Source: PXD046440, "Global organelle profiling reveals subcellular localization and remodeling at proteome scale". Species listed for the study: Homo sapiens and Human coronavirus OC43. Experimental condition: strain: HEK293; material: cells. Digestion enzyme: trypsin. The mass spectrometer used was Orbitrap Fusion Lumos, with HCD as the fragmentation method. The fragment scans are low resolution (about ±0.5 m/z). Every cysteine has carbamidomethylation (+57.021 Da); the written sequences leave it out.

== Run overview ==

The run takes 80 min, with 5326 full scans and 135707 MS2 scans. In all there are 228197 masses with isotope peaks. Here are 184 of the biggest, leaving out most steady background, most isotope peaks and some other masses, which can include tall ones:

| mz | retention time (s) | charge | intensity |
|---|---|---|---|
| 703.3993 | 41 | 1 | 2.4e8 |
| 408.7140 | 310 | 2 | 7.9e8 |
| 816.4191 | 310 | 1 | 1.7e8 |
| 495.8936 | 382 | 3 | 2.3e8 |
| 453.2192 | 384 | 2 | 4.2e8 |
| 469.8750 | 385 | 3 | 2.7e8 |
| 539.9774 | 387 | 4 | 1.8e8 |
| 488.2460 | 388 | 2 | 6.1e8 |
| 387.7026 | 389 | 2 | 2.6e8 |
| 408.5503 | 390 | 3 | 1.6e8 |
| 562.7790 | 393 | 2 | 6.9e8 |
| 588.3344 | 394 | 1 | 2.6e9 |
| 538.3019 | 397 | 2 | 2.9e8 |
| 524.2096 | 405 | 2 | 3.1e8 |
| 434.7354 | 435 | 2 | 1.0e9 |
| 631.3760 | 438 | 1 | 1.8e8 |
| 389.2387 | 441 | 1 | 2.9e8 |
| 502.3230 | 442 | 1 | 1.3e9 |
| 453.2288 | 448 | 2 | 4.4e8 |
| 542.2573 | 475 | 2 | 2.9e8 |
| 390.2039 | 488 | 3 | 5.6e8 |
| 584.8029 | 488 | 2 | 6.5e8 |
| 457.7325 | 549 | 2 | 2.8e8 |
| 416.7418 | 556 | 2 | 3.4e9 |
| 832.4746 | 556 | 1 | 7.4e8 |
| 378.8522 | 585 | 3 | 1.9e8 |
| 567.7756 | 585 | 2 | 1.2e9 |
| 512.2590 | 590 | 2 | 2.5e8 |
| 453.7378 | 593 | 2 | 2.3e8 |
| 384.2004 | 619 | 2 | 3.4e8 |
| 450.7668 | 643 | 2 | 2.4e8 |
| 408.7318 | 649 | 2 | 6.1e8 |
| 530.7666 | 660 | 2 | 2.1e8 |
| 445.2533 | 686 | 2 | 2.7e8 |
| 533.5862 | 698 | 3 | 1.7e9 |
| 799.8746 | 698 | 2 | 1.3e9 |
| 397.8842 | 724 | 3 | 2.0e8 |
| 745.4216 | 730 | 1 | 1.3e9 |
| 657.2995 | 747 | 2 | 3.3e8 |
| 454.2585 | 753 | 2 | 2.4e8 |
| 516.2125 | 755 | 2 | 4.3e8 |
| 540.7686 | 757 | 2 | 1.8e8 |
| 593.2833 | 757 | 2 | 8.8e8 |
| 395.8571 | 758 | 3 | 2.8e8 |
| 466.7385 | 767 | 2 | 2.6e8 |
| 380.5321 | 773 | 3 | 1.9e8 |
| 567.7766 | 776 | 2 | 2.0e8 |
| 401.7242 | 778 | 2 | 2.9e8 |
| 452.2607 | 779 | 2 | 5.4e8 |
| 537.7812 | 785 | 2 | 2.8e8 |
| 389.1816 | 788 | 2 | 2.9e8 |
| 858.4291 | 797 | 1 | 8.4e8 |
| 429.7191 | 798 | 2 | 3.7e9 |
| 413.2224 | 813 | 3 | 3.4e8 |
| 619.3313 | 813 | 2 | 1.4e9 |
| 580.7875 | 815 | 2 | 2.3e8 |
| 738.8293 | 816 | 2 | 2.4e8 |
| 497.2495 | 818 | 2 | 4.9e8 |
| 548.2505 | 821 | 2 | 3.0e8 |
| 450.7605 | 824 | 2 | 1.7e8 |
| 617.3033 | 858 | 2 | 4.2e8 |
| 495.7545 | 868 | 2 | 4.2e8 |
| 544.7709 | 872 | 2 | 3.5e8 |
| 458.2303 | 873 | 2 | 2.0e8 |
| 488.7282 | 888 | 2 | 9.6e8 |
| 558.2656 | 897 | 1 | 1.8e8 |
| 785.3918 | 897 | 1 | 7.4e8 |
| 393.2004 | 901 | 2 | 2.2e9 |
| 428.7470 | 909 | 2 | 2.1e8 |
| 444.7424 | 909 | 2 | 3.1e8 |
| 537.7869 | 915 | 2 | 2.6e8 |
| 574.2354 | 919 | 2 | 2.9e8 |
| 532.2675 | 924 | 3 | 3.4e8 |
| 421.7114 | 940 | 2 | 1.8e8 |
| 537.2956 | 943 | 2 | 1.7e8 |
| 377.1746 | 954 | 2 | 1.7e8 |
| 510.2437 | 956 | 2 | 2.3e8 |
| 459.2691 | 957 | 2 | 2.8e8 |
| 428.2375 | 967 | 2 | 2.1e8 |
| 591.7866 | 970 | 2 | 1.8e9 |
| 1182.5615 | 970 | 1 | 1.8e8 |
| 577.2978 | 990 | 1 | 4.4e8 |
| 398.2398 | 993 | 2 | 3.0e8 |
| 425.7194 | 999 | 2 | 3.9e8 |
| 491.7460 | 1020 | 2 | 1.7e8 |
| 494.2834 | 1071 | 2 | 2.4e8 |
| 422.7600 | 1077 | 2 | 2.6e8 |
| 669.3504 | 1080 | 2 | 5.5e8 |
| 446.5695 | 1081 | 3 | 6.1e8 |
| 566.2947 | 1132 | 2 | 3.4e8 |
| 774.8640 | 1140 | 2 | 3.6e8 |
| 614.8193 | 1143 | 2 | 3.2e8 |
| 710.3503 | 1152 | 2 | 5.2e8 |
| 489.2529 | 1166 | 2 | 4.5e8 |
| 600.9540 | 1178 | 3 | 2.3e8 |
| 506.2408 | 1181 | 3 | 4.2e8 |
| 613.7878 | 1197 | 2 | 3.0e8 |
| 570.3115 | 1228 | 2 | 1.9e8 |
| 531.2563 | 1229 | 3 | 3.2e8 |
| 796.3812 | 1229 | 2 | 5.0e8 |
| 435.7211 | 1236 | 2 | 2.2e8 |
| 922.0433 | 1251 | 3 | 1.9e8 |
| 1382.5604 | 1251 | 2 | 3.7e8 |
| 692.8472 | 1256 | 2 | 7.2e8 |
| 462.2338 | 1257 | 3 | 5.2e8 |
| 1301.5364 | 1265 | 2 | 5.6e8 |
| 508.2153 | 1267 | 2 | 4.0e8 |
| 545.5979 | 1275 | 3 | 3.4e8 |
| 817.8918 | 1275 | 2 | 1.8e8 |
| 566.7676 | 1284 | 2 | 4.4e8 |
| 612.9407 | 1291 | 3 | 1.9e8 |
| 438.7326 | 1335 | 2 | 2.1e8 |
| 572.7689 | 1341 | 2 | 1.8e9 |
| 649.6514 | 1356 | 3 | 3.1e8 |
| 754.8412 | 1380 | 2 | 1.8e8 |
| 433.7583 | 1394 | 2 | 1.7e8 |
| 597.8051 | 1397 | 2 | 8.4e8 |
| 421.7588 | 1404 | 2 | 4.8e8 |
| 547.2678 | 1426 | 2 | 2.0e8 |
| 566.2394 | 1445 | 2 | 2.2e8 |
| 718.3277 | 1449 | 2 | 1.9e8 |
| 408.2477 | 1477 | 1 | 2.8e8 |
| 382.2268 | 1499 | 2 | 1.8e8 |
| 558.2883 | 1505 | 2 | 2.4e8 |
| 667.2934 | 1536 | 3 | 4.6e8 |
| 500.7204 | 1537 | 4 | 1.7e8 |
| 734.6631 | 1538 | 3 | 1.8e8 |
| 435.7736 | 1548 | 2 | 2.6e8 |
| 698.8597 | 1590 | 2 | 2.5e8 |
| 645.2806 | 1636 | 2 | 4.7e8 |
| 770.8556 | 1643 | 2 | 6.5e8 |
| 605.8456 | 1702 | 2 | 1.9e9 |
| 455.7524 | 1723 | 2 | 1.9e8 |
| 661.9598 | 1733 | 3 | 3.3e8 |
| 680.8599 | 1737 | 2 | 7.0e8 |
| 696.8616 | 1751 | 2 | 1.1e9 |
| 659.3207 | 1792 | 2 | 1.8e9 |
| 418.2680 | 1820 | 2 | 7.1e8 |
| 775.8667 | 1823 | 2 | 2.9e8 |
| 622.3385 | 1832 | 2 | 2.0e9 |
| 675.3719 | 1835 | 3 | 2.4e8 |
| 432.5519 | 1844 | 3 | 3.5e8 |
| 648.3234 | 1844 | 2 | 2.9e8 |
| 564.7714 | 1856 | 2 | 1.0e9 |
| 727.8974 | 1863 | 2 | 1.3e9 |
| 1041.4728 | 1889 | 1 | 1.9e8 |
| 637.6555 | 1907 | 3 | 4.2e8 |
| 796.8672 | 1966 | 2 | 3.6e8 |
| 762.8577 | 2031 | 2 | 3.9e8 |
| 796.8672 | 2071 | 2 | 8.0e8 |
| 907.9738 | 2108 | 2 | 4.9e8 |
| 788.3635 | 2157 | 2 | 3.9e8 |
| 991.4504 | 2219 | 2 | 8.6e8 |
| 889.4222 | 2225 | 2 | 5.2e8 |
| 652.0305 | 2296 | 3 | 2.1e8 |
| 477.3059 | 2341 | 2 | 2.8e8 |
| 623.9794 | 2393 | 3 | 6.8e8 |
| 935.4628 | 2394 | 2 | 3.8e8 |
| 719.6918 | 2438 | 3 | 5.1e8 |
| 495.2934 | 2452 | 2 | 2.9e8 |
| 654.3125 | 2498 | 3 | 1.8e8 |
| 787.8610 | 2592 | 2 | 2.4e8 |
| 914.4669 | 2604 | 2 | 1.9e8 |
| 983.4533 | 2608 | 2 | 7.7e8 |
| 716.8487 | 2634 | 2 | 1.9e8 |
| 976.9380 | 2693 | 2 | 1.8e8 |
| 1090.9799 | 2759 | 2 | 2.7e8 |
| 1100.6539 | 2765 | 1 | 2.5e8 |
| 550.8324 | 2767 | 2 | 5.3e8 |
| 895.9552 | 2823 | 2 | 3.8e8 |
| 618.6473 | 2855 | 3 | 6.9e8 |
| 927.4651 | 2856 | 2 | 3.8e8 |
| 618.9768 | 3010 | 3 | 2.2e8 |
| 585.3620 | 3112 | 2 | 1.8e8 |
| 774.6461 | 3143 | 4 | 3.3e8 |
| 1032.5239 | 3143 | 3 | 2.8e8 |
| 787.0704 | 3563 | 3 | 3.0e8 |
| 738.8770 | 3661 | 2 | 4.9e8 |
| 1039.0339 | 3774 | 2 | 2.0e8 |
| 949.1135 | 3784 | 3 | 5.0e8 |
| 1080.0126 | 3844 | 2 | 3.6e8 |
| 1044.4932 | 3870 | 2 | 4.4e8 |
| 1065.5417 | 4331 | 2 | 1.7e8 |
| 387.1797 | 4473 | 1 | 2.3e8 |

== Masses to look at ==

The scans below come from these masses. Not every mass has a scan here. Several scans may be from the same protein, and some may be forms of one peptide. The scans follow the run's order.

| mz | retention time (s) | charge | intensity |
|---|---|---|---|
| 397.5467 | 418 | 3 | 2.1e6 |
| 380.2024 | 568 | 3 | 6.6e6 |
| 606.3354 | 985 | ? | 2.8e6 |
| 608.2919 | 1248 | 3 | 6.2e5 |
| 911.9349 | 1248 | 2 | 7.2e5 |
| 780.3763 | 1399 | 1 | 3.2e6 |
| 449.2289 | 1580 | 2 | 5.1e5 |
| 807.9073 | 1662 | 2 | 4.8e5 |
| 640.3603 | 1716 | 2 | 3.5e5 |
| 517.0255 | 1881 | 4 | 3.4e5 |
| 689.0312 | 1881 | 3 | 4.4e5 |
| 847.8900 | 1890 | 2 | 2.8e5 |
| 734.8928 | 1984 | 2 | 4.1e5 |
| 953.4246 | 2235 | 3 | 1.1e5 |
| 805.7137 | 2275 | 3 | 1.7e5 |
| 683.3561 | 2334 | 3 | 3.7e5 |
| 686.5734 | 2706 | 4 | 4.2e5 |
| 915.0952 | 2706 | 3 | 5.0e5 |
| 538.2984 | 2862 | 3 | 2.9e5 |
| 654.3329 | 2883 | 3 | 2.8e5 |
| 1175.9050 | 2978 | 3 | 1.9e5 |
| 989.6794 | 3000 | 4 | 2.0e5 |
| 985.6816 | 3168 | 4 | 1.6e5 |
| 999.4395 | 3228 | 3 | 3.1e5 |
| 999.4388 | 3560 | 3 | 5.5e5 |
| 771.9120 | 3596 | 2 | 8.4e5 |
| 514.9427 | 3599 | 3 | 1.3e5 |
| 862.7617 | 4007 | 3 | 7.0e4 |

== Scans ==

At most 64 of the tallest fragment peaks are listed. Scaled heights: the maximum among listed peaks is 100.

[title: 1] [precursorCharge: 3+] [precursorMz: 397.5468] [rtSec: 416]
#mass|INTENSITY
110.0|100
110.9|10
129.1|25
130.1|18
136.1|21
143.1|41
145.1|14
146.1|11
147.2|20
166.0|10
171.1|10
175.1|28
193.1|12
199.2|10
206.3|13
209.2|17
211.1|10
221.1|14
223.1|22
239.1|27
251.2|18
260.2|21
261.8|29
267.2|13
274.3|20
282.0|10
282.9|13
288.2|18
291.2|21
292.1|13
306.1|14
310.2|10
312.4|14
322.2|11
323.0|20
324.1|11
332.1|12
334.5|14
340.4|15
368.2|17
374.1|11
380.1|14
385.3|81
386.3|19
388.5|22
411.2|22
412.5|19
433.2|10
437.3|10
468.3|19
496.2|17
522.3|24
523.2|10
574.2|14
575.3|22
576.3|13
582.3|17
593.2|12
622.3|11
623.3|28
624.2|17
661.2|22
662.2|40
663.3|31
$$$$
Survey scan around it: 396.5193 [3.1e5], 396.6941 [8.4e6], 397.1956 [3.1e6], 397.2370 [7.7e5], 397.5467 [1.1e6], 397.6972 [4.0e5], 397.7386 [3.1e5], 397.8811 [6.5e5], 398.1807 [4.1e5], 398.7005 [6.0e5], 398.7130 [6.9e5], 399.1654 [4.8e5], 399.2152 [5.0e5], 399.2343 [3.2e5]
Call: ATHEGLNAHLK
Conf.: 98%
Annotated peaks: 110.0 immonium H, 260.2 y2, 147.2 y1, 468.3 y4, 496.2 b5, 582.3 y5, 145.1 a2, 310.2 b3

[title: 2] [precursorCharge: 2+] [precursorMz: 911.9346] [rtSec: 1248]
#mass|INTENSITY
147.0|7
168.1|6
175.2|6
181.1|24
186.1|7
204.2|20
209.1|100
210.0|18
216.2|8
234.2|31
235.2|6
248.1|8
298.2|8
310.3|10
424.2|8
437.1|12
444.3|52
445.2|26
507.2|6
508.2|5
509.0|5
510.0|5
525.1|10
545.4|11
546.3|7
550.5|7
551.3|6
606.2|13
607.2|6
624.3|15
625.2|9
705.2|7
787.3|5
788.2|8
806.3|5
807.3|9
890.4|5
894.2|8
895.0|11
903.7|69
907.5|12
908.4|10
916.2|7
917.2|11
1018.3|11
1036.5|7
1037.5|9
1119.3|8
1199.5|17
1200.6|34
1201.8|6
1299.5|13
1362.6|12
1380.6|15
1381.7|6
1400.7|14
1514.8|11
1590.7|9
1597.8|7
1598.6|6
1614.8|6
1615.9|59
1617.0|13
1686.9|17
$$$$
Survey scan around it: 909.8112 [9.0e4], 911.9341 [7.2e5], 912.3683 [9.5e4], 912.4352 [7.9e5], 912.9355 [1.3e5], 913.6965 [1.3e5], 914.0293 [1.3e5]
Call: HATNTVYETTCTPISK
Conf.: 99%
Annotated peaks: 209.1 b2, 444.3 y4, 234.2 y2, 181.1 a2, 1199.5 y10, 624.3 b6, 606.2 b6-18, 1362.6 b12-17, 907.5 y8, 545.4 y5, 310.3 b3, 525.1 b5, 424.2 b4, 216.2 y2-18, 705.2 y6, 1036.5 y9, 1597.8 y14-17, 147.0 y1, 1598.6 y14-17 iso1, 507.2 b5-18, 1614.8 y14, 787.3 b7, 510.0 y9-18^2+, 806.3 y7, 890.4 y8-17

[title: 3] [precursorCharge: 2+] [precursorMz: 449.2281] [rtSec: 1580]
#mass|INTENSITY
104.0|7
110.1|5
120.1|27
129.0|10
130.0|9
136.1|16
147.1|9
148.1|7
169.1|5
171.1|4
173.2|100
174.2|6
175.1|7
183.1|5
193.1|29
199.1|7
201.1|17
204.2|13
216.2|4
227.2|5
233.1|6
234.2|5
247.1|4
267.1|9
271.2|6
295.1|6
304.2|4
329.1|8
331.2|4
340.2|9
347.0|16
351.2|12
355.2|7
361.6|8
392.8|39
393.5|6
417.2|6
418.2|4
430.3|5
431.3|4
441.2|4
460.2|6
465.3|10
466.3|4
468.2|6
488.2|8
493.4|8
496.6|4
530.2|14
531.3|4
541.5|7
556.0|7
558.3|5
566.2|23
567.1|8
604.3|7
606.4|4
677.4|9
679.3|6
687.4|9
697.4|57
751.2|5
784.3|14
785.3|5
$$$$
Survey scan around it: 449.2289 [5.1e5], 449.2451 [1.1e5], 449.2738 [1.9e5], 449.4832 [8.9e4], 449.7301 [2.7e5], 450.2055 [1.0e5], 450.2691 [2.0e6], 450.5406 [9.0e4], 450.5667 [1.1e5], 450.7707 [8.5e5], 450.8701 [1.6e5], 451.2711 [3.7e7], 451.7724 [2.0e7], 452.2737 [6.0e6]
Call: SLMTNFGK
Conf.: 99%
Annotated peaks: 173.2 a2, 697.4 y6, 120.1 immonium F, 566.2 y5, 201.1 b2, 530.2 b5-17, 204.2 y2, 351.2 y3, 129.0 y1-18, 465.3 y4, 340.2 y6-18^2+, 147.1 y1, 677.4 b6-17, 567.1 y5 iso1, 104.0 immonium M, 679.3 y6-18, 233.1 y4^2+, 183.1 b2-18, 531.3 b5-17 iso1, 304.2 a3

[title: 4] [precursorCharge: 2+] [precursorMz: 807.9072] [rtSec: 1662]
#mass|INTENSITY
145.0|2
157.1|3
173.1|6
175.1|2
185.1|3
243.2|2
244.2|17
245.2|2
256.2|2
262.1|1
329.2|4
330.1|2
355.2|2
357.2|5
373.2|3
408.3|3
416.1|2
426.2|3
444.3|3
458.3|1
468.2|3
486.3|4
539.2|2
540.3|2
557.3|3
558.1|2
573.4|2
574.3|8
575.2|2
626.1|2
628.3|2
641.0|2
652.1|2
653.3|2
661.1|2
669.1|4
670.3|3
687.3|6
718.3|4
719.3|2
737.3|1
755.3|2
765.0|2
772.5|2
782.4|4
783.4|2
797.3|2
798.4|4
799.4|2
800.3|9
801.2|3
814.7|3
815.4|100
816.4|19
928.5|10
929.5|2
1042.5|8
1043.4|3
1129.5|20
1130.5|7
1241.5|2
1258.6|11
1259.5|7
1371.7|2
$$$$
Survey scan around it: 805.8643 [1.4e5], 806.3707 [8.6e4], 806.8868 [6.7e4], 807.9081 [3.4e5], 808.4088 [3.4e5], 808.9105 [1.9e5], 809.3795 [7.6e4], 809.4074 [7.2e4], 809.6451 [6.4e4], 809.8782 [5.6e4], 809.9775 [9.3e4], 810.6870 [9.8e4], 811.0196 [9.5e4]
Call: TAALESNLPGSPNTSR
Conf.: 99%
Annotated peaks: 815.4 y8, 1129.5 y11, 816.4 y8 iso1, 244.2 b3, 1258.6 y12, 928.5 y9, 800.3 b8, 574.3 y5, 1042.5 y10, 1259.5 y12 iso1, 1130.5 y11 iso1, 173.1 b2, 687.3 b7, 357.2 b4, 718.3 y7, 486.3 b5, 798.4 y8-17, 782.4 b8-18, 329.2 a4, 1043.4 y10 iso1, 557.3 y5-17, 468.2 b5-18, 801.2 b8 iso1, 408.3 y8^2+, 157.1 y1-18, 573.4 b6, 175.1 y1, 929.5 y9 iso1, 145.0 a2, 575.2 y5 iso1, 719.3 y7 iso1, 799.4 y8-17 iso1, 262.1 y2

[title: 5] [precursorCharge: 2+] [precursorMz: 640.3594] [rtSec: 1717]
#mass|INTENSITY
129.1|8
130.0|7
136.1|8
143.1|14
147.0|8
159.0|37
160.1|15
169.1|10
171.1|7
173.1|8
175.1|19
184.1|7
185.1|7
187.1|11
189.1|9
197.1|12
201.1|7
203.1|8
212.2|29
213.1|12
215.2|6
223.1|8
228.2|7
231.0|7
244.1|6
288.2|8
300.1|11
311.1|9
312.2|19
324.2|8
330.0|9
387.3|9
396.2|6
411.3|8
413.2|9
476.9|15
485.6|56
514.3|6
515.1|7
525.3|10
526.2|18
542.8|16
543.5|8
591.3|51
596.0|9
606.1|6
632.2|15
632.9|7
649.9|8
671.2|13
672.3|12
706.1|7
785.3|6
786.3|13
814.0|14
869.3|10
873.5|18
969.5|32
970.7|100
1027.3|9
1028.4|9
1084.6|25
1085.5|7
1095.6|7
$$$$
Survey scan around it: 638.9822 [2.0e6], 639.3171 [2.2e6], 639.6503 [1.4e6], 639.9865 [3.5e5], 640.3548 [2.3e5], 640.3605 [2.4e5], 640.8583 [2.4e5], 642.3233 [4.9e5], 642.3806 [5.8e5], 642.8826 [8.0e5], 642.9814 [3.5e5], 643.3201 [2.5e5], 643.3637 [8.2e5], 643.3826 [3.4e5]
Call: VPNPSNGAGVVLR
Conf.: 99%
Annotated peaks: 485.6 y10^2+, 969.5 y10, 175.1 y1, 671.2 y7, 197.1 b2, 525.3 y5-18, 169.1 a2, 387.3 y3, 311.1 b3, 288.2 y2, 543.5 y5, 785.3 y8

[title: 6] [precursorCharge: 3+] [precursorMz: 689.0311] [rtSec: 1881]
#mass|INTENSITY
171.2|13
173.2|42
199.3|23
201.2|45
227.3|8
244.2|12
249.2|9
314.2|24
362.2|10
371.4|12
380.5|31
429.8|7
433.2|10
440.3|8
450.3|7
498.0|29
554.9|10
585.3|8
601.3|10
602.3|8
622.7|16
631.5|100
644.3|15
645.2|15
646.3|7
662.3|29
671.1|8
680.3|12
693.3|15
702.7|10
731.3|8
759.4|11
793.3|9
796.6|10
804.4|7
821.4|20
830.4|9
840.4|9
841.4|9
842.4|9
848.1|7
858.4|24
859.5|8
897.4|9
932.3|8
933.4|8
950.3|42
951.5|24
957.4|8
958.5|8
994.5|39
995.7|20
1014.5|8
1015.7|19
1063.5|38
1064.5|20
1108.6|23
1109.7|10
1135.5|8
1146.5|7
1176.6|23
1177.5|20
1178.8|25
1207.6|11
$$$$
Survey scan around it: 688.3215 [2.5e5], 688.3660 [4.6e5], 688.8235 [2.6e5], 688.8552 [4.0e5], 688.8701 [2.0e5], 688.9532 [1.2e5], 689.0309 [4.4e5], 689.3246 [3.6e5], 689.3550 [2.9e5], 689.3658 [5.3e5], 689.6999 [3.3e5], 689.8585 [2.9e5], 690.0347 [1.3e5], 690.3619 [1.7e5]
Call: QHLAPDPVVNPTQDLHGVK
Conf.: 99%
Annotated peaks: 994.5 y9, 380.5 b7^2+, 662.3 b6, 498.0 y9^2+, 858.4 b8, 1108.6 y10, 995.7 y9 iso1, 644.3 b6-18, 1207.6 y11, 759.4 b7, 1109.7 y10 iso1, 702.7 y13^2+, 362.2 b3-17, 554.9 y10^2+, 433.2 b4-17, 796.6 y7, 841.4 b8-17, 830.4 a8, 897.4 y8, 840.4 b8-18, 731.3 a7, 859.5 b8 iso1, 440.3 y4, 957.4 b9, 450.3 b4, 429.8 b8^2+, 804.4 b15-18^2+

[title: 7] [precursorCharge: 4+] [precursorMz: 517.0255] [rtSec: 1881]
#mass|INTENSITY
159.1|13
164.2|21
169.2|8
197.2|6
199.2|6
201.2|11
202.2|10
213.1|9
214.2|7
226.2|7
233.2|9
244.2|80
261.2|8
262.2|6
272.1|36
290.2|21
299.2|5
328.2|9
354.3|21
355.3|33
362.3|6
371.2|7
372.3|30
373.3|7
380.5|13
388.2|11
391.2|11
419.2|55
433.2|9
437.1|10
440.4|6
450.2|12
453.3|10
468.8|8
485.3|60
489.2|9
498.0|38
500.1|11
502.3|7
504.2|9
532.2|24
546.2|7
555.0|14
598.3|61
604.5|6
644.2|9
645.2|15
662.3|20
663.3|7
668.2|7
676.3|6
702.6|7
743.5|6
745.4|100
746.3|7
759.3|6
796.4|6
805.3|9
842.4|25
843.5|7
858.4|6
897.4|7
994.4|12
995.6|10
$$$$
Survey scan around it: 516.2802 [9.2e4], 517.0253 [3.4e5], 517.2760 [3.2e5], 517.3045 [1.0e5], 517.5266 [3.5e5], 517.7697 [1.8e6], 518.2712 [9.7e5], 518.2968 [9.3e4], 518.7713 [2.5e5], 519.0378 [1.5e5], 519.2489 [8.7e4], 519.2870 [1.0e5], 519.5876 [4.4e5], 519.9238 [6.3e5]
Same neutral mass as scan 6, at another charge and at about the same time. Shared peaks include that scan's b7^2+, b8, y7, y8, y9, y9^2+, y10^2+ and y13^2+.
Call: QHLAPDPVVNPTQDLHGVK
Conf.: 99%
Annotated peaks: 498.0 y9^2+, 662.3 b6, 555.0 y10^2+, 380.5 b7^2+, 994.4 y9, 450.2 b4, 433.2 b4-17, 644.2 b6-18, 468.8 y13^3+, 663.3 b6 iso1, 702.6 y13^2+, 897.4 y8, 668.2 y6, 362.3 b3-17, 796.4 y7, 759.3 b7, 858.4 b8, 604.5 y11^2+

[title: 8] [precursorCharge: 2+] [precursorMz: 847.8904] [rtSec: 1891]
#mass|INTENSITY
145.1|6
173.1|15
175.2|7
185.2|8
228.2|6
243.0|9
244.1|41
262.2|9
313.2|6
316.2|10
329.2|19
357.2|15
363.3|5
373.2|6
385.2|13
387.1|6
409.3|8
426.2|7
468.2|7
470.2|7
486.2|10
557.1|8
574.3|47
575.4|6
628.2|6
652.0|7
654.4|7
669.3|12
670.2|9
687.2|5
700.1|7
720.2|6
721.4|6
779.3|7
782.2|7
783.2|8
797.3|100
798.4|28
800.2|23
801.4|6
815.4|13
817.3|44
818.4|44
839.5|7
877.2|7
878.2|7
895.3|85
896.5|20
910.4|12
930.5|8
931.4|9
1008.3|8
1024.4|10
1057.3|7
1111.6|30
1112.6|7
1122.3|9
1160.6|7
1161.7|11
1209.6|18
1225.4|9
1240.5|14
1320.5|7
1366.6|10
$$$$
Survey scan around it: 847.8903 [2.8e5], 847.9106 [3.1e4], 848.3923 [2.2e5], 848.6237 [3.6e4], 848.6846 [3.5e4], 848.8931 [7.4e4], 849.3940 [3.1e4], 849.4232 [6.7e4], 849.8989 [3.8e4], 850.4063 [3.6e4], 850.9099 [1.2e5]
Relative to scan 4, the neutral mass is about 79.97 Da heavier. Shared peaks include that scan's b2, b3, b4, b5, b7, y1, y2 and y5. Shifted by that mass: that scan's y8 to 895.3, y9 to 1008.3, y11 to 1209.6.
Call: TAALESNLPGS(+79.97)PNTSR
Conf.: 98%
Annotated peaks: 797.3 y8-98 or y15^2+, 895.3 y8, 574.3 y5, 244.1 b3, 1111.6 y11-98, 329.2 a4, 1209.6 y11, 357.2 b4, 173.1 b2, 1240.5 y12-98, 669.3 b7-18, 910.4 y9-98, 486.2 b5, 1024.4 y10-98, 262.2 y2, 1008.3 y9, 175.2 y1, 1320.5 y12-18, 1112.6 y11-98 iso1, 468.2 b5-18, 575.4 y5 iso1, 145.1 a2, 687.2 b7, 363.3 y3

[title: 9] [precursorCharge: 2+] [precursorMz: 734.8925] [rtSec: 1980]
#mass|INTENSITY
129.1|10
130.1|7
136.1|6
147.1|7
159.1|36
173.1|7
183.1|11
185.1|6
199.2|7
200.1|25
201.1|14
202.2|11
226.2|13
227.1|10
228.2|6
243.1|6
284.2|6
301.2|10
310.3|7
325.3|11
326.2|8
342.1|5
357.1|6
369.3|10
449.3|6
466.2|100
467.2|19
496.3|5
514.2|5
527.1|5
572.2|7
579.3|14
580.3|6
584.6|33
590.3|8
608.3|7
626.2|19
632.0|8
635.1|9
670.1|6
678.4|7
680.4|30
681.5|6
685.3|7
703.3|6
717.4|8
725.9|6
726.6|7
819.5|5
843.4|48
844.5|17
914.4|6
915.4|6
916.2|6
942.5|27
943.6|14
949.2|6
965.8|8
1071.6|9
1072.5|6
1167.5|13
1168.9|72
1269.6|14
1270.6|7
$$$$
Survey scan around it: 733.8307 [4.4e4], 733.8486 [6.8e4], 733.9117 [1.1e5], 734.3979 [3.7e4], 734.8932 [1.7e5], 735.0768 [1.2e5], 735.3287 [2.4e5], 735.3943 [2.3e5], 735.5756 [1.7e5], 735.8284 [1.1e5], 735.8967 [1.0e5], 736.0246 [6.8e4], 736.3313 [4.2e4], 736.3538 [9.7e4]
Call: AQTPQ(+0.98)VYTIPPPR
Conf.: 98%
Annotated peaks: 466.2 y4, 843.4 y7, 584.6 y10^2+, 680.4 y6, 942.5 y8, 200.1 b2, 467.2 y4 iso1, 626.2 b6, 844.5 y7 iso1, 1269.6 y11, 579.3 y5, 943.6 y8 iso1, 183.1 b2-17, 301.2 b3, 369.3 y3, 1071.6 y9, 608.3 b6-18, 1270.6 y11 iso1, 284.2 b3-17, 449.3 y4-17, 580.3 y5 iso1, 681.5 y6 iso1, 725.9 p-18^2+, 136.1 immonium Y, 527.1 b5

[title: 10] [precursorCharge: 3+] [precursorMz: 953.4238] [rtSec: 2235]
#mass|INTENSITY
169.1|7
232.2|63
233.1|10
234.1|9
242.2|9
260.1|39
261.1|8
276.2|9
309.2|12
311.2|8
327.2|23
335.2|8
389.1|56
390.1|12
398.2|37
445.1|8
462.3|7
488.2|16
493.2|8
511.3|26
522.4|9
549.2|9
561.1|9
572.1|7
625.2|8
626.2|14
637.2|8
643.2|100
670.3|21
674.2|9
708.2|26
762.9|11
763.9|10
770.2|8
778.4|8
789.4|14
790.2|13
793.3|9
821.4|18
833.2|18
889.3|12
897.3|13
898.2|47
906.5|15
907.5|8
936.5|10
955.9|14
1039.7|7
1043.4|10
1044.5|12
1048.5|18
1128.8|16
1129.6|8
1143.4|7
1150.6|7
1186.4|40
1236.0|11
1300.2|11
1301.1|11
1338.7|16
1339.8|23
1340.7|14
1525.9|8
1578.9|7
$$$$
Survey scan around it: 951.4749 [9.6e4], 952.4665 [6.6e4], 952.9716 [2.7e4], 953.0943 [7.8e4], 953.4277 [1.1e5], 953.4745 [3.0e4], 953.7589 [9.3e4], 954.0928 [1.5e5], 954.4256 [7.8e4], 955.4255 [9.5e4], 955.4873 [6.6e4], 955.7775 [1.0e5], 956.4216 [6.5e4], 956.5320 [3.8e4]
Call: CVEVDCWDGPDGEPVVHHGYTLTSK isolated at M+1
Conf.: 99%
Annotated peaks: 232.2 a2, 389.1 b3, 260.1 b2, 670.3 y12^2+, 488.2 b4, 1338.7 y12, 906.5 y8, 897.3 y17^2+, 390.1 b3 iso1, 762.9 y14^2+, 1043.4 y9, 549.2 y5, 242.2 b2-18, 522.4 y9^2+, 335.2 y3, 637.2 y18^3+, 907.5 y8 iso1, 572.1 y10^2+

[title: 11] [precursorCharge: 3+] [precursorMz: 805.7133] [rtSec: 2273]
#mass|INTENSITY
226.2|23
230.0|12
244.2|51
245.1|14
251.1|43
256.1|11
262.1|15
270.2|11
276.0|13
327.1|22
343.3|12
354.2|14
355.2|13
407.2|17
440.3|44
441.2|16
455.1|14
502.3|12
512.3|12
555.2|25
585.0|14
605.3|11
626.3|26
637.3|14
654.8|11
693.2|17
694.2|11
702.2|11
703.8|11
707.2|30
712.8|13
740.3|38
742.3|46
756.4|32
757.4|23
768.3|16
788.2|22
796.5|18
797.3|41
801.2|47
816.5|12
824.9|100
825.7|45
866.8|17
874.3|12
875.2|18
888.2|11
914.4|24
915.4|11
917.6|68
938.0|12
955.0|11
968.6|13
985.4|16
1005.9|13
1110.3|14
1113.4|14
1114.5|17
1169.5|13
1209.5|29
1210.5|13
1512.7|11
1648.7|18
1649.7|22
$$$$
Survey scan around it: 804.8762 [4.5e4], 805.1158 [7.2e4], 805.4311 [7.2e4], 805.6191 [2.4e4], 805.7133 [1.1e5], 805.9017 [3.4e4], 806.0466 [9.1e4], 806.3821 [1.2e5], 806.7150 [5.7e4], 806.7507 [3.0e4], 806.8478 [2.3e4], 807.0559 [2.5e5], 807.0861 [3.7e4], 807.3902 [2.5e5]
Call: MFQTCVPQQSSAQDMHVPVPK
Conf.: 90%
Annotated peaks: 824.9 y15^2+, 244.2 y2, 440.3 y4, 251.1 a2, 226.2 y2-18, 1649.7 y15 iso1, 1648.7 y15, 407.2 b3, 441.2 y4 iso1, 712.8 y13^2+, 874.3 y16^2+, 343.3 y3, 270.2 y5^2+

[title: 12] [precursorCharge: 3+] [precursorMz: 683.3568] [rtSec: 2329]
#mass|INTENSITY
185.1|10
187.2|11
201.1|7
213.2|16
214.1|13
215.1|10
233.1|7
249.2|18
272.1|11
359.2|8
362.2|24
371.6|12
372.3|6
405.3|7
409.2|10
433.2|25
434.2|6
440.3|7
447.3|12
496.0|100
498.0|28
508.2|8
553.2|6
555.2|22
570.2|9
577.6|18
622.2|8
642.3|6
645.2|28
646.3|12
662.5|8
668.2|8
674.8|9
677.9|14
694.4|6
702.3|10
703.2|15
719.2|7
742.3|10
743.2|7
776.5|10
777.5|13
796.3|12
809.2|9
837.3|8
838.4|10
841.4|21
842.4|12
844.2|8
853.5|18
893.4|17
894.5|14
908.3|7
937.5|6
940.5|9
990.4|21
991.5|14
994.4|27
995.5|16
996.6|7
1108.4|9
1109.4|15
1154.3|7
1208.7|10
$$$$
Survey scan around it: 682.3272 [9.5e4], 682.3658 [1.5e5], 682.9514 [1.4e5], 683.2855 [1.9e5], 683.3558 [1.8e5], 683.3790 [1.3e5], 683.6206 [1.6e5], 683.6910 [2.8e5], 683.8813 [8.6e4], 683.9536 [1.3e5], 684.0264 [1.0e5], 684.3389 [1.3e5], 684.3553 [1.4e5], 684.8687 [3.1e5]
Against scan 6, this peptide measures about 17.02 Da lighter. Shared peaks include that scan's y4, y7, y9, y9^2+, y10, y10^2+ and y13^2+. Shifted by that mass, divided by the ion's charge: that scan's b4 to 433.2, b6 to 645.2, b7 to 742.3, b7^2+ to 371.6, b8 to 841.4.
Call: (-17.03)-QHLAPDPVVNPTQDLHGVK
Conf.: 99%
Annotated peaks: 498.0 y9^2+, 645.2 b6, 994.4 y9, 433.2 b4, 362.2 b3, 555.2 y10^2+, 841.4 b8, 249.2 b2, 995.5 y9 iso1, 646.3 b6 iso1, 842.4 b8 iso1, 371.6 b7^2+, 796.3 y7, 702.3 y13^2+, 742.3 b7, 1108.4 y10, 940.5 b9, 844.2 y16^2+, 668.2 y6, 440.3 y4, 405.3 a4, 553.2 y5, 434.2 b4 iso1

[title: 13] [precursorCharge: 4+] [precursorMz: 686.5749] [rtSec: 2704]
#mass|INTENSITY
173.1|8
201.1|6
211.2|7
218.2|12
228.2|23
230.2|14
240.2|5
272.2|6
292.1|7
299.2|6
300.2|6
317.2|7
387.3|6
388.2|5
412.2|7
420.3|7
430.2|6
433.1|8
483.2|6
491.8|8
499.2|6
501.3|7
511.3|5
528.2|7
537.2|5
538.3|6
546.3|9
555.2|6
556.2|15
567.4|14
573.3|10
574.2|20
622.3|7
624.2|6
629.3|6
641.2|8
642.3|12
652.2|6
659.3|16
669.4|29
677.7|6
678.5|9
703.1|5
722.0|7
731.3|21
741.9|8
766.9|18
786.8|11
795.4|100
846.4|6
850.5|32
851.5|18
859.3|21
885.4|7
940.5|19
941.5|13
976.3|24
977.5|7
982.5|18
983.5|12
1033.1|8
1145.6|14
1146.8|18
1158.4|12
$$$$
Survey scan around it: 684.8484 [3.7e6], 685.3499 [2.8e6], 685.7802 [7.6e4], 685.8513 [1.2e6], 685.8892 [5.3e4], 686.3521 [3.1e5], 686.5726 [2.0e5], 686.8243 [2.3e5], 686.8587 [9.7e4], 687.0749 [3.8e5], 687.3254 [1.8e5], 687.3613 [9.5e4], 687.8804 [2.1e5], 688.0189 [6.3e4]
Call: TQSISYLAYQGAGFVHNHFSDSDAK
Conf.: 99%
Annotated peaks: 976.3 y18^2+, 731.3 y13^2+ or b20-18^3+, 859.3 y16^2+, 940.5 y17^2+, 659.3 b18^3+, 230.2 b2, 218.2 y2, 642.3 b12^2+, 573.3 y16^3+, 420.3 y4, 622.3 y6, 317.2 b3, 412.2 b4-18, 499.2 b5-18, 430.2 b4, 846.4 b8-18, 299.2 b3-18, 201.1 y2-17

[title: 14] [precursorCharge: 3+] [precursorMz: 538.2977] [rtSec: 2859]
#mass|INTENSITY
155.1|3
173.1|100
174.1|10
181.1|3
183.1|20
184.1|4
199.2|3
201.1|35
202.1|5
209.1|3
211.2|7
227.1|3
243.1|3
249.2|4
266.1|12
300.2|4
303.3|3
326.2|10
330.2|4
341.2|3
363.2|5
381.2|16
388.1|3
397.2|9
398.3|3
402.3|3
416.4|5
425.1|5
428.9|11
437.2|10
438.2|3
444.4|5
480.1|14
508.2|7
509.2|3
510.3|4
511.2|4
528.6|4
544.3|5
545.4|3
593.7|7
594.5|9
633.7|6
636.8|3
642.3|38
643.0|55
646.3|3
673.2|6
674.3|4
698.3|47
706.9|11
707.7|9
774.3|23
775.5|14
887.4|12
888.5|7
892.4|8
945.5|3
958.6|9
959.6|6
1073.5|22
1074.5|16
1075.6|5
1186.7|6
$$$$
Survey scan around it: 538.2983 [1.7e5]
Call: SLEPIDALTEQLRK
Conf.: 90%
Annotated peaks: 173.1 a2, 642.3 y11^2+, 201.1 b2, 774.3 y6, 1073.5 y9, 183.1 b2-18, 1074.5 y9 iso1, 775.5 y6 iso1, 480.1 y8^2+, 887.4 y7, 706.9 y12^2+, 428.9 y11^3+, 958.6 y8, 888.5 y7 iso1, 593.7 y10^2+, 1186.7 y10, 673.2 y5, 959.6 y8 iso1, 544.3 y4, 444.4 y7^2+, 330.2 b3, 303.3 y2

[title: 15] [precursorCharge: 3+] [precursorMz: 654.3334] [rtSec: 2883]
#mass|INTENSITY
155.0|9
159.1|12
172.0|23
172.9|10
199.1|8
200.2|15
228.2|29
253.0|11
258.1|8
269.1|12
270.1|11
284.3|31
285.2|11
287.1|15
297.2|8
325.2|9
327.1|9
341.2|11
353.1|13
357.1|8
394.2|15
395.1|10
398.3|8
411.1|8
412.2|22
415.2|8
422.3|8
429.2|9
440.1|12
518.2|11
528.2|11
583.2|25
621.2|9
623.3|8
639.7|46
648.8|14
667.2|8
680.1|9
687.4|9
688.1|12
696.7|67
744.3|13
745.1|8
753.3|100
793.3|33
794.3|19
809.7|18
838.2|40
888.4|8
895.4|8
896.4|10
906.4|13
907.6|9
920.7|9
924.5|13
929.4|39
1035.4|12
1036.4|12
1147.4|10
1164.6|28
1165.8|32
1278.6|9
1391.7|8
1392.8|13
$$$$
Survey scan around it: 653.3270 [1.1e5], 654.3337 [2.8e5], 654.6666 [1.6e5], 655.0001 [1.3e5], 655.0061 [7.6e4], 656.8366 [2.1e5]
Call: NGDGLLNIEEIHQLMHK
Conf.: 99%
Annotated peaks: 753.3 y12^2+, 696.7 y11^2+, 639.7 y10^2+, 838.2 y14^2+, 793.3 y6, 284.3 y2, 1164.6 y9, 583.2 y9^2+, 172.0 b2, 794.3 y6 iso1, 809.7 y13^2+, 287.1 b3, 906.4 y7, 924.5 y16^2+, 440.1 b5-17, 1035.4 y8, 269.1 b3-18, 528.2 y4 or b10^2+, 518.2 y8^2+, 687.4 y11-18^2+, 327.1 b4-17, 907.6 y7 iso1, 155.0 b2-17, 415.2 y3, 1391.7 y11, 888.4 y7-18, 895.4 y15^2+, 199.1 y3-18^2+, 398.3 y3-17, 667.2 b7-17

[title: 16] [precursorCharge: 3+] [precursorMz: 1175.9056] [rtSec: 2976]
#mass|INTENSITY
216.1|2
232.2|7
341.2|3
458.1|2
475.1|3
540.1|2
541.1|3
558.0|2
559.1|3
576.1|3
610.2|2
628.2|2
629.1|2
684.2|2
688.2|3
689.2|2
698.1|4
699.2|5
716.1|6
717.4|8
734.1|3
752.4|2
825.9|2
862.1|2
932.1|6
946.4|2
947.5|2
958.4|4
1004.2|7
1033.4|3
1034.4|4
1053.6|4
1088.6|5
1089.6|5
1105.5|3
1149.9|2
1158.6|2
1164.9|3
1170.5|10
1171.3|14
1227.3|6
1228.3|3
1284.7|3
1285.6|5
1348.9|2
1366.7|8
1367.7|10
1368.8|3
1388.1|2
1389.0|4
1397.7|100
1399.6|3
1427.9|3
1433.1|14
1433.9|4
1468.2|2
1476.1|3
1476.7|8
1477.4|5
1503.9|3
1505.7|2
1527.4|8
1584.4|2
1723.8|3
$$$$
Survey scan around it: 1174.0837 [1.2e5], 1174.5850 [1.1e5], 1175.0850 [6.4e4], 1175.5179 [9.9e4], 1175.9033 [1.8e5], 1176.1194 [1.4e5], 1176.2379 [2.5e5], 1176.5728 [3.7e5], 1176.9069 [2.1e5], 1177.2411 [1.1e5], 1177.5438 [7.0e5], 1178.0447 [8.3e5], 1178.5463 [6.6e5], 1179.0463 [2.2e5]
Call: SN(+0.98)GTNTSAPQDIYAVNGIAFHPVHGTLATVGSDGR
Conf.: 80%
Not ruled out: SNGTN(+0.98)TSAPQDIYAVNGIAFHPVHGTLATVGSDGR (5%)
The doubt is over which residue is modified.
Annotated peaks under the best match: 1366.7 y14, 717.4 b8-17, 1088.6 y22^2+, 958.4 y10-18, 1476.1 y29^2+, 475.1 b5, 1503.9 y15, 576.1 b6, 946.4 y19^2+

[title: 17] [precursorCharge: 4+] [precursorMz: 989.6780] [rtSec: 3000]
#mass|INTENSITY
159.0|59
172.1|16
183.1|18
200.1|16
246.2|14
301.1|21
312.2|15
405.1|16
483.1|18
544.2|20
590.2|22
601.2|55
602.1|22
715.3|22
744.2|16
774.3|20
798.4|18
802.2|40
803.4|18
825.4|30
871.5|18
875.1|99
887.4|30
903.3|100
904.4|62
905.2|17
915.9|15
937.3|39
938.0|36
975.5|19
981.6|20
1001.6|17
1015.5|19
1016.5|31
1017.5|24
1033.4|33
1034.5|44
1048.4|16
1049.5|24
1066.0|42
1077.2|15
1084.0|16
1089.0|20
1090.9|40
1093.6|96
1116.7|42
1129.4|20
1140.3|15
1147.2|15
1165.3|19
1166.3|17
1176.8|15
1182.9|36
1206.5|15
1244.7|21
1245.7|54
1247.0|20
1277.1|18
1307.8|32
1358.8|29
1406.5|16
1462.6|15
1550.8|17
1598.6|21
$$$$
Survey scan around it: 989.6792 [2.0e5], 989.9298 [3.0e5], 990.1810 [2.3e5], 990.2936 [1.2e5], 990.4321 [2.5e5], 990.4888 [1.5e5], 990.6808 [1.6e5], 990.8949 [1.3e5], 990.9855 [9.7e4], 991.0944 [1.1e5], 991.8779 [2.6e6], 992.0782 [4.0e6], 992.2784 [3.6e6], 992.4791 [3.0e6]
Call: QAEGNFDPSCCFTIYHGNHM(+15.99)ESLDLITSNPEEAR
Conf.: 90%
Annotated peaks: 903.3 y8, 904.4 y8 iso1, 601.2 y5, 802.2 y7, 1182.9 b20-18^2+, 1033.4 y26^3+, 1016.5 y9, 1017.5 y9 iso1, 602.1 y5 iso1, 715.3 y6, 301.1 a3 or y5^2+, 1244.7 y11, 1129.4 y10, 1165.3 y20^2+, 183.1 b2-17, 803.4 y7 iso1, 483.1 b5-17, 172.1 a2, 744.2 b7-18, 200.1 b2, 312.2 b3-17, 246.2 y2

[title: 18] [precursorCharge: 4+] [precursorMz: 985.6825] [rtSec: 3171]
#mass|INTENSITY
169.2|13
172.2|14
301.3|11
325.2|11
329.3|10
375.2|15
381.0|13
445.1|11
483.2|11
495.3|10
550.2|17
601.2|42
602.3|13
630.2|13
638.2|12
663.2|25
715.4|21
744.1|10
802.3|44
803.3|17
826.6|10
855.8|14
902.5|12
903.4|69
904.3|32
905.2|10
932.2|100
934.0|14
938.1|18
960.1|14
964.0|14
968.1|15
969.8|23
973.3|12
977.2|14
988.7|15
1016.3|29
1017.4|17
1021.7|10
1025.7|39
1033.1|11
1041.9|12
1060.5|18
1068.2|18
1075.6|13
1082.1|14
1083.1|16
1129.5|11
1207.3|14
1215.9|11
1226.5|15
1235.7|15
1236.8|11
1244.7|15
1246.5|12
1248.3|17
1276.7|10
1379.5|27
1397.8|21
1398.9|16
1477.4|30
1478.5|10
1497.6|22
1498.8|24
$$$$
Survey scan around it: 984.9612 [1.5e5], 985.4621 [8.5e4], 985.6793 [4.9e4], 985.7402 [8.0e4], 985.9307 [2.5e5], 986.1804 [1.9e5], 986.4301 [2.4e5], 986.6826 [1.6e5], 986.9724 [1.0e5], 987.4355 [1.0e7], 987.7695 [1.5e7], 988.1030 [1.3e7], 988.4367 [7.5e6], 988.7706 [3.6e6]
Against scan 17, the neutral mass is about 15.98 Da lighter. Shared peaks include scan 17's y5, y6, y7, y8, y9, y10 and y11.
Call: QAEGNFDPSCCFTIYHGNHMESLDLITSNPEEAR
Conf.: 90%
Annotated peaks: 903.4 y8, 802.3 y7, 601.2 y5, 904.3 y8 iso1, 1016.3 y9, 1497.6 y25^2+, 715.4 y6, 1248.3 b11-18 or b21^2+, 1017.4 y9 iso1, 803.3 y7 iso1, 1244.7 y11, 375.2 y3, 602.3 y5 iso1, 630.2 b6-17, 1075.6 y19^2+, 1129.5 y10, 483.2 b5-17, 301.3 y5^2+ or a3, 329.3 b3

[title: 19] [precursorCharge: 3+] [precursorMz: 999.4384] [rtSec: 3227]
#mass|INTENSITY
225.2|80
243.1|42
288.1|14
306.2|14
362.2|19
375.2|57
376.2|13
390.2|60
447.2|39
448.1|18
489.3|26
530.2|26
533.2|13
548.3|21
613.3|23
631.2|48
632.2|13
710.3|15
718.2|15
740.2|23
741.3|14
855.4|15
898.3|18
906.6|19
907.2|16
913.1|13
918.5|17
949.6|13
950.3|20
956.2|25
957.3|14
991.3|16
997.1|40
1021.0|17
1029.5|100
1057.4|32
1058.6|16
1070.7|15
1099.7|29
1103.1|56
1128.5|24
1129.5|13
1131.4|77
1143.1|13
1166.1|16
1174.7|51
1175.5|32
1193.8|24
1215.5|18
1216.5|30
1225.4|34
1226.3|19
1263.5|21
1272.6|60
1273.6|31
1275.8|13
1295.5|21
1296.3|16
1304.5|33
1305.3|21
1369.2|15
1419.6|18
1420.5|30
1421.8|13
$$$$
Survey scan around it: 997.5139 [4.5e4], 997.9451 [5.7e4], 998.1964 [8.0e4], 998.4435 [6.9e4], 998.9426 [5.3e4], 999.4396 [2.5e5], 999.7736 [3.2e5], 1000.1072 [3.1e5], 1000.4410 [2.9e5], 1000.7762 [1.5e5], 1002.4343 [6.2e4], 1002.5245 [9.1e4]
Call: (+42.01)-SLFGTTSGFGTSGTSM(+15.99)FGSATTDNHNPMK
Conf.: 99%
Annotated peaks: 225.2 b2-18, 1131.4 y22^2+, 1272.6 y12, 390.2 b3, 375.2 y3, 1174.7 y23^2+, 631.2 b6-18, 243.1 b2, 447.2 b4, 1225.4 y24^2+, 1304.5 y26^2+, 1057.4 y9, 1273.6 y12 iso1, 489.3 y4, 530.2 b5-18, 1128.5 y10, 740.2 y6, 548.3 b5, 906.6 y17^2+, 362.2 a3, 1419.6 y13, 1215.5 y11, 1021.0 b21^2+, 710.3 y13^2+, 855.4 y7, 741.3 y6 iso1, 632.2 b6-18 iso1, 1129.5 y10 iso1, 376.2 y3 iso1, 1275.8 y25^2+

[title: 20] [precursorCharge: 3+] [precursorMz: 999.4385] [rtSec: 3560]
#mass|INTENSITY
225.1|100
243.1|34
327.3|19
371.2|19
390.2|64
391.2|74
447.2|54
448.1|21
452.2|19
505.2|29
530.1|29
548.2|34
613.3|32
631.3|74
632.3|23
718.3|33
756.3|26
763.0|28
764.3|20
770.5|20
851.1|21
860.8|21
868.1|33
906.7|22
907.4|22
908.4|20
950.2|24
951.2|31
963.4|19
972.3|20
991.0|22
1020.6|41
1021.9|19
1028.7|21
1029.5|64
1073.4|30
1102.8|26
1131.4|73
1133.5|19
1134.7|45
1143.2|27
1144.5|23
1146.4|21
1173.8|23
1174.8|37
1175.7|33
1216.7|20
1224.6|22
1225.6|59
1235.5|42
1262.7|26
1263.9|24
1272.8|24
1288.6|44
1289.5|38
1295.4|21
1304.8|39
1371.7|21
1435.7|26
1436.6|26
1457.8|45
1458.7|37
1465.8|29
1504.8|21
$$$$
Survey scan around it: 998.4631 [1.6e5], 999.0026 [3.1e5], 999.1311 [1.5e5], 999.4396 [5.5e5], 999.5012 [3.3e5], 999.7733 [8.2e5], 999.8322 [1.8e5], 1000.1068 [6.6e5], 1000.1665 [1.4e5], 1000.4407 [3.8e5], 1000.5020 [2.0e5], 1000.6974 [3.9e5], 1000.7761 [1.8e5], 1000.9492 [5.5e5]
Same precursor as scan 19, but 6 min later. A modification may sit on another residue here, which would move the fragments between the two sites. Shared peaks include scan 19's b2, b3, b4, b5, y17^2+, y22^2+ and y23^2+.
Call: (+42.01)-SLFGTTSGFGTSGTSMFGSATTDNHNPM(+15.99)K
Conf.: 99%
Annotated peaks: 225.1 b2-18, 391.2 y3, 631.3 b6-18, 1131.4 y22^2+, 390.2 b3, 447.2 b4, 1288.6 y12, 1289.5 y12 iso1, 1174.8 y23^2+, 243.1 b2, 548.2 b5, 718.3 b7-18 or y13^2+, 1073.4 y9, 505.2 y4, 1102.8 y21^2+, 756.3 y6, 1435.7 y13, 1436.6 y13 iso1, 950.2 y18^2+, 632.3 b6-18 iso1, 1144.5 y10, 1224.6 b13-18, 906.7 y17^2+, 448.1 b4 iso1, 972.3 y8

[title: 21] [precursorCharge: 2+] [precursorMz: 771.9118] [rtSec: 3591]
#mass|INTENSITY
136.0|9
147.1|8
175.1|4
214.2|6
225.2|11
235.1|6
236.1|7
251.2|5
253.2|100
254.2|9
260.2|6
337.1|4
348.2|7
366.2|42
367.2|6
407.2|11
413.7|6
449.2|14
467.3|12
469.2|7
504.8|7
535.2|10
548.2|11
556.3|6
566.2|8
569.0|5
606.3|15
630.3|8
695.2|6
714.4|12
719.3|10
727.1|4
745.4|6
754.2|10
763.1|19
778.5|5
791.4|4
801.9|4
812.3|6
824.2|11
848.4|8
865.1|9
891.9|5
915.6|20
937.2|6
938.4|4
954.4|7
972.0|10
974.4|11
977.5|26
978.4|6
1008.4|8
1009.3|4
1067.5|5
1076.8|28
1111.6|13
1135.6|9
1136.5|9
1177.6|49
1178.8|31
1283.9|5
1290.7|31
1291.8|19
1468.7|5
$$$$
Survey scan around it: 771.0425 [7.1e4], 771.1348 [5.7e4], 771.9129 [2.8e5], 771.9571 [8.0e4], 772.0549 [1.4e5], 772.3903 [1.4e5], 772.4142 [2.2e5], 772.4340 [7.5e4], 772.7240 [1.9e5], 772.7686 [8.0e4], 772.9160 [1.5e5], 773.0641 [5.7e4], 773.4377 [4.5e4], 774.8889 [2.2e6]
Call: DHLTVEELAQFLK
Conf.: 99%
Annotated peaks: 253.2 b2, 1177.6 y10, 366.2 b3, 1290.7 y11, 1178.8 y10 iso1, 1076.8 y9, 977.5 y8, 1291.8 y11 iso1, 763.1 p-18^2+, 606.3 y5, 449.2 b4-18, 467.3 b4, 714.4 y12^2+, 548.2 b5-18, 824.2 b7, 225.2 a2, 407.2 y3, 535.2 y4, 719.3 y6, 1008.4 b9, 848.4 y7, 147.1 y1, 566.2 b5, 348.2 b3-18, 260.2 y2, 978.4 y8 iso1, 695.2 b6, 235.1 b2-18, 367.2 b3 iso1, 1009.3 b9 iso1

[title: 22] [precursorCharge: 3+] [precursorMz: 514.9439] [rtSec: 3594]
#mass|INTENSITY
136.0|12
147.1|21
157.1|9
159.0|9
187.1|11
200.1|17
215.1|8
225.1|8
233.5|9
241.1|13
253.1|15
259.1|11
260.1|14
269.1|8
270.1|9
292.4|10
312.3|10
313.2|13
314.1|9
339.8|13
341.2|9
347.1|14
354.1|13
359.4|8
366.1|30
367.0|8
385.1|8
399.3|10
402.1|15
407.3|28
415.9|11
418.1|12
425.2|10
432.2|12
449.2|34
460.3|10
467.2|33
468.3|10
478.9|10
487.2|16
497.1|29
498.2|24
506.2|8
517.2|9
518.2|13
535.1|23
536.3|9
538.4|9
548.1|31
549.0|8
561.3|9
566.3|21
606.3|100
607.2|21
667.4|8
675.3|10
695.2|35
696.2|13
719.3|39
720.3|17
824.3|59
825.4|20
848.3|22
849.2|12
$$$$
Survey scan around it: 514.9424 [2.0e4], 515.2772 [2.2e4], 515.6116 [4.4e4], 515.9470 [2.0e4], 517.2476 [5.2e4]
The same neutral mass as scan 21, in a different charge state and at about the same time. Shared peaks include that scan's b6, b7, y1, y2, y3, y4, y5 and y6.
Call: DHLTVEELAQFLK
Conf.: 99%
Annotated peaks: 606.3 y5, 824.3 b7, 719.3 y6, 695.2 b6, 449.2 b4-18, 467.2 b4, 548.1 b5-18, 366.1 b3, 407.3 y3, 535.1 y4, 566.3 b5, 607.2 y5 iso1, 147.1 y1, 825.4 b7 iso1, 720.3 y6 iso1, 253.1 b2, 260.1 y2, 696.2 b6 iso1, 468.3 b4 iso1, 517.2 y4-18, 536.3 y4 iso1, 549.0 b5-18 iso1, 367.0 b3 iso1

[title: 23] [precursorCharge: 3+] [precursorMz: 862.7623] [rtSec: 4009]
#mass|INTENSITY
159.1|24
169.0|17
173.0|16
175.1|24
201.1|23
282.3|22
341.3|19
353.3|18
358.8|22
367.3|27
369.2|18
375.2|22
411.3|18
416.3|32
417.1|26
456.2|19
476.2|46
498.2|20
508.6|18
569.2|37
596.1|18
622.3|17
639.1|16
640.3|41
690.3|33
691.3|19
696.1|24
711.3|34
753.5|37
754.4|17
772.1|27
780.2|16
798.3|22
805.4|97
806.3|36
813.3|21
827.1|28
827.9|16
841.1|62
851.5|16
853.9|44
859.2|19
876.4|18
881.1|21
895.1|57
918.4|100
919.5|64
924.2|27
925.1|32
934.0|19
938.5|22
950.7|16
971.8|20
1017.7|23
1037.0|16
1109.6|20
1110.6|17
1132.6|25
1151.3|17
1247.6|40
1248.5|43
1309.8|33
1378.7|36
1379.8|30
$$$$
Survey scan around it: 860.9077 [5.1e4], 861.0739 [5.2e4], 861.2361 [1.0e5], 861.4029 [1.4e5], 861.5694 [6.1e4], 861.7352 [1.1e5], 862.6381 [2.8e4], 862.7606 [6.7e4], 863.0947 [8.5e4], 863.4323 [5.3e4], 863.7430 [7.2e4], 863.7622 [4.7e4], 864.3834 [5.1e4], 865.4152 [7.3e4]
Call: AESPALAASPNAQMDDVIDTLTSLR
Conf.: 99%
Annotated peaks: 918.4 y8, 805.4 y7, 919.5 y8 iso1, 895.1 y16^2+, 476.2 y4, 640.3 b7, 1247.6 y11, 569.2 b6, 806.3 y7 iso1, 1378.7 y12, 711.3 b8, 690.3 y6, 1379.8 y12 iso1, 1132.6 y10, 175.1 y1, 201.1 b2, 375.2 y3, 798.3 b9, 938.5 y17^2+, 456.2 b5, 691.3 y6 iso1, 622.3 b7-18, 173.0 a2

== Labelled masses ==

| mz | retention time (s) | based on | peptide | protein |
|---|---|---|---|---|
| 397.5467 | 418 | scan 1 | ATHEGLNAHLK | PLCH1 |
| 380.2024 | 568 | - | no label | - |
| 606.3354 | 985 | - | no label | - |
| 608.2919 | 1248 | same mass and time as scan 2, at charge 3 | HATNTVYETTCTPISK | PLCH1 |
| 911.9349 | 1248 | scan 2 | HATNTVYETTCTPISK | PLCH1 |
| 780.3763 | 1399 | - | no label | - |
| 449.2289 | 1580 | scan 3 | SLMTNFGK | PLCH1 |
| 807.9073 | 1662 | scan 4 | TAALESNLPGSPNTSR | PLCH1 |
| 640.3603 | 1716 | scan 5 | VPNPSNGAGVVLR | PLCH1 |
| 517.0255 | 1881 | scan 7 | QHLAPDPVVNPTQDLHGVK | PLCH1 |
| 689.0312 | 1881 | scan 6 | QHLAPDPVVNPTQDLHGVK | PLCH1 |
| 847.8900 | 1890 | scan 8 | TAALESNLPGS(+79.97)PNTSR | PLCH1 |
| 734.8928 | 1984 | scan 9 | AQTPQ(+0.98)VYTIPPPR | - |
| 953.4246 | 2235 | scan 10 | CVEVDCWDGPDGEPVVHHGYTLTSK isolated at M+1 | PLCH1 |
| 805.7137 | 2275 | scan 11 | MFQTCVPQQSSAQDMHVPVPK | PLCH1 |
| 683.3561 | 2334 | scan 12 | (-17.03)-QHLAPDPVVNPTQDLHGVK | PLCH1 |
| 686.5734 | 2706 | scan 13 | TQSISYLAYQGAGFVHNHFSDSDAK | PLCH1 |
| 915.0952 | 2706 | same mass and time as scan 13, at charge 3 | TQSISYLAYQGAGFVHNHFSDSDAK | PLCH1 |
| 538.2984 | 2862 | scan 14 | SLEPIDALTEQLRK | PLCH1 |
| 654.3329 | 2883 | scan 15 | NGDGLLNIEEIHQLMHK | PLCH1 |
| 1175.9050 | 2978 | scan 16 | SN(+0.98)GTNTSAPQDIYAVNGIAFHPVHGTLATVGSDGR (site uncertain) | RAE1 |
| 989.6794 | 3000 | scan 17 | QAEGNFDPSCCFTIYHGNHM(+15.99)ESLDLITSNPEEAR | PLCH1 |
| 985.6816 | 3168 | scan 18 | QAEGNFDPSCCFTIYHGNHMESLDLITSNPEEAR | PLCH1 |
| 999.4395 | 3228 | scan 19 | (+42.01)-SLFGTTSGFGTSGTSM(+15.99)FGSATTDNHNPMK | RAE1 |
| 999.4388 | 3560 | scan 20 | (+42.01)-SLFGTTSGFGTSGTSMFGSATTDNHNPM(+15.99)K | RAE1 |
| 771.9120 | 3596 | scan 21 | DHLTVEELAQFLK | PLCH1 |
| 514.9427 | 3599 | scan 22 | DHLTVEELAQFLK | PLCH1 |
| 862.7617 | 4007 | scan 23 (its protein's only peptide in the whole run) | AESPALAASPNAQMDDVIDTLTSLR | RTL6 (rests on one peptide) |

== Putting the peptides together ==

- Scans 1, 2, 3, 4, 5, 6, 7, 8, 10, 11, 12, 13, 14, 15, 17, 18, 21 and 22: 13 peptides of 1-phosphatidylinositol 4,5-bisphosphate phosphodiesterase eta-1 (PLCH1, Q4KWH8). These scans cover residues 84-117, 157-173, 229-241, 342-366, 521-531, 547-554, 1088-1106, 1269-1284, 1297-1312, 1429-1474, 1535-1548 and 1604-1616 of its 1693 residues.
- Scans 16, 19 and 20: 2 peptides of mRNA export factor RAE1 (RAE1, P78406). These scans cover residues 2-30 and 262-296 of its 368 residues.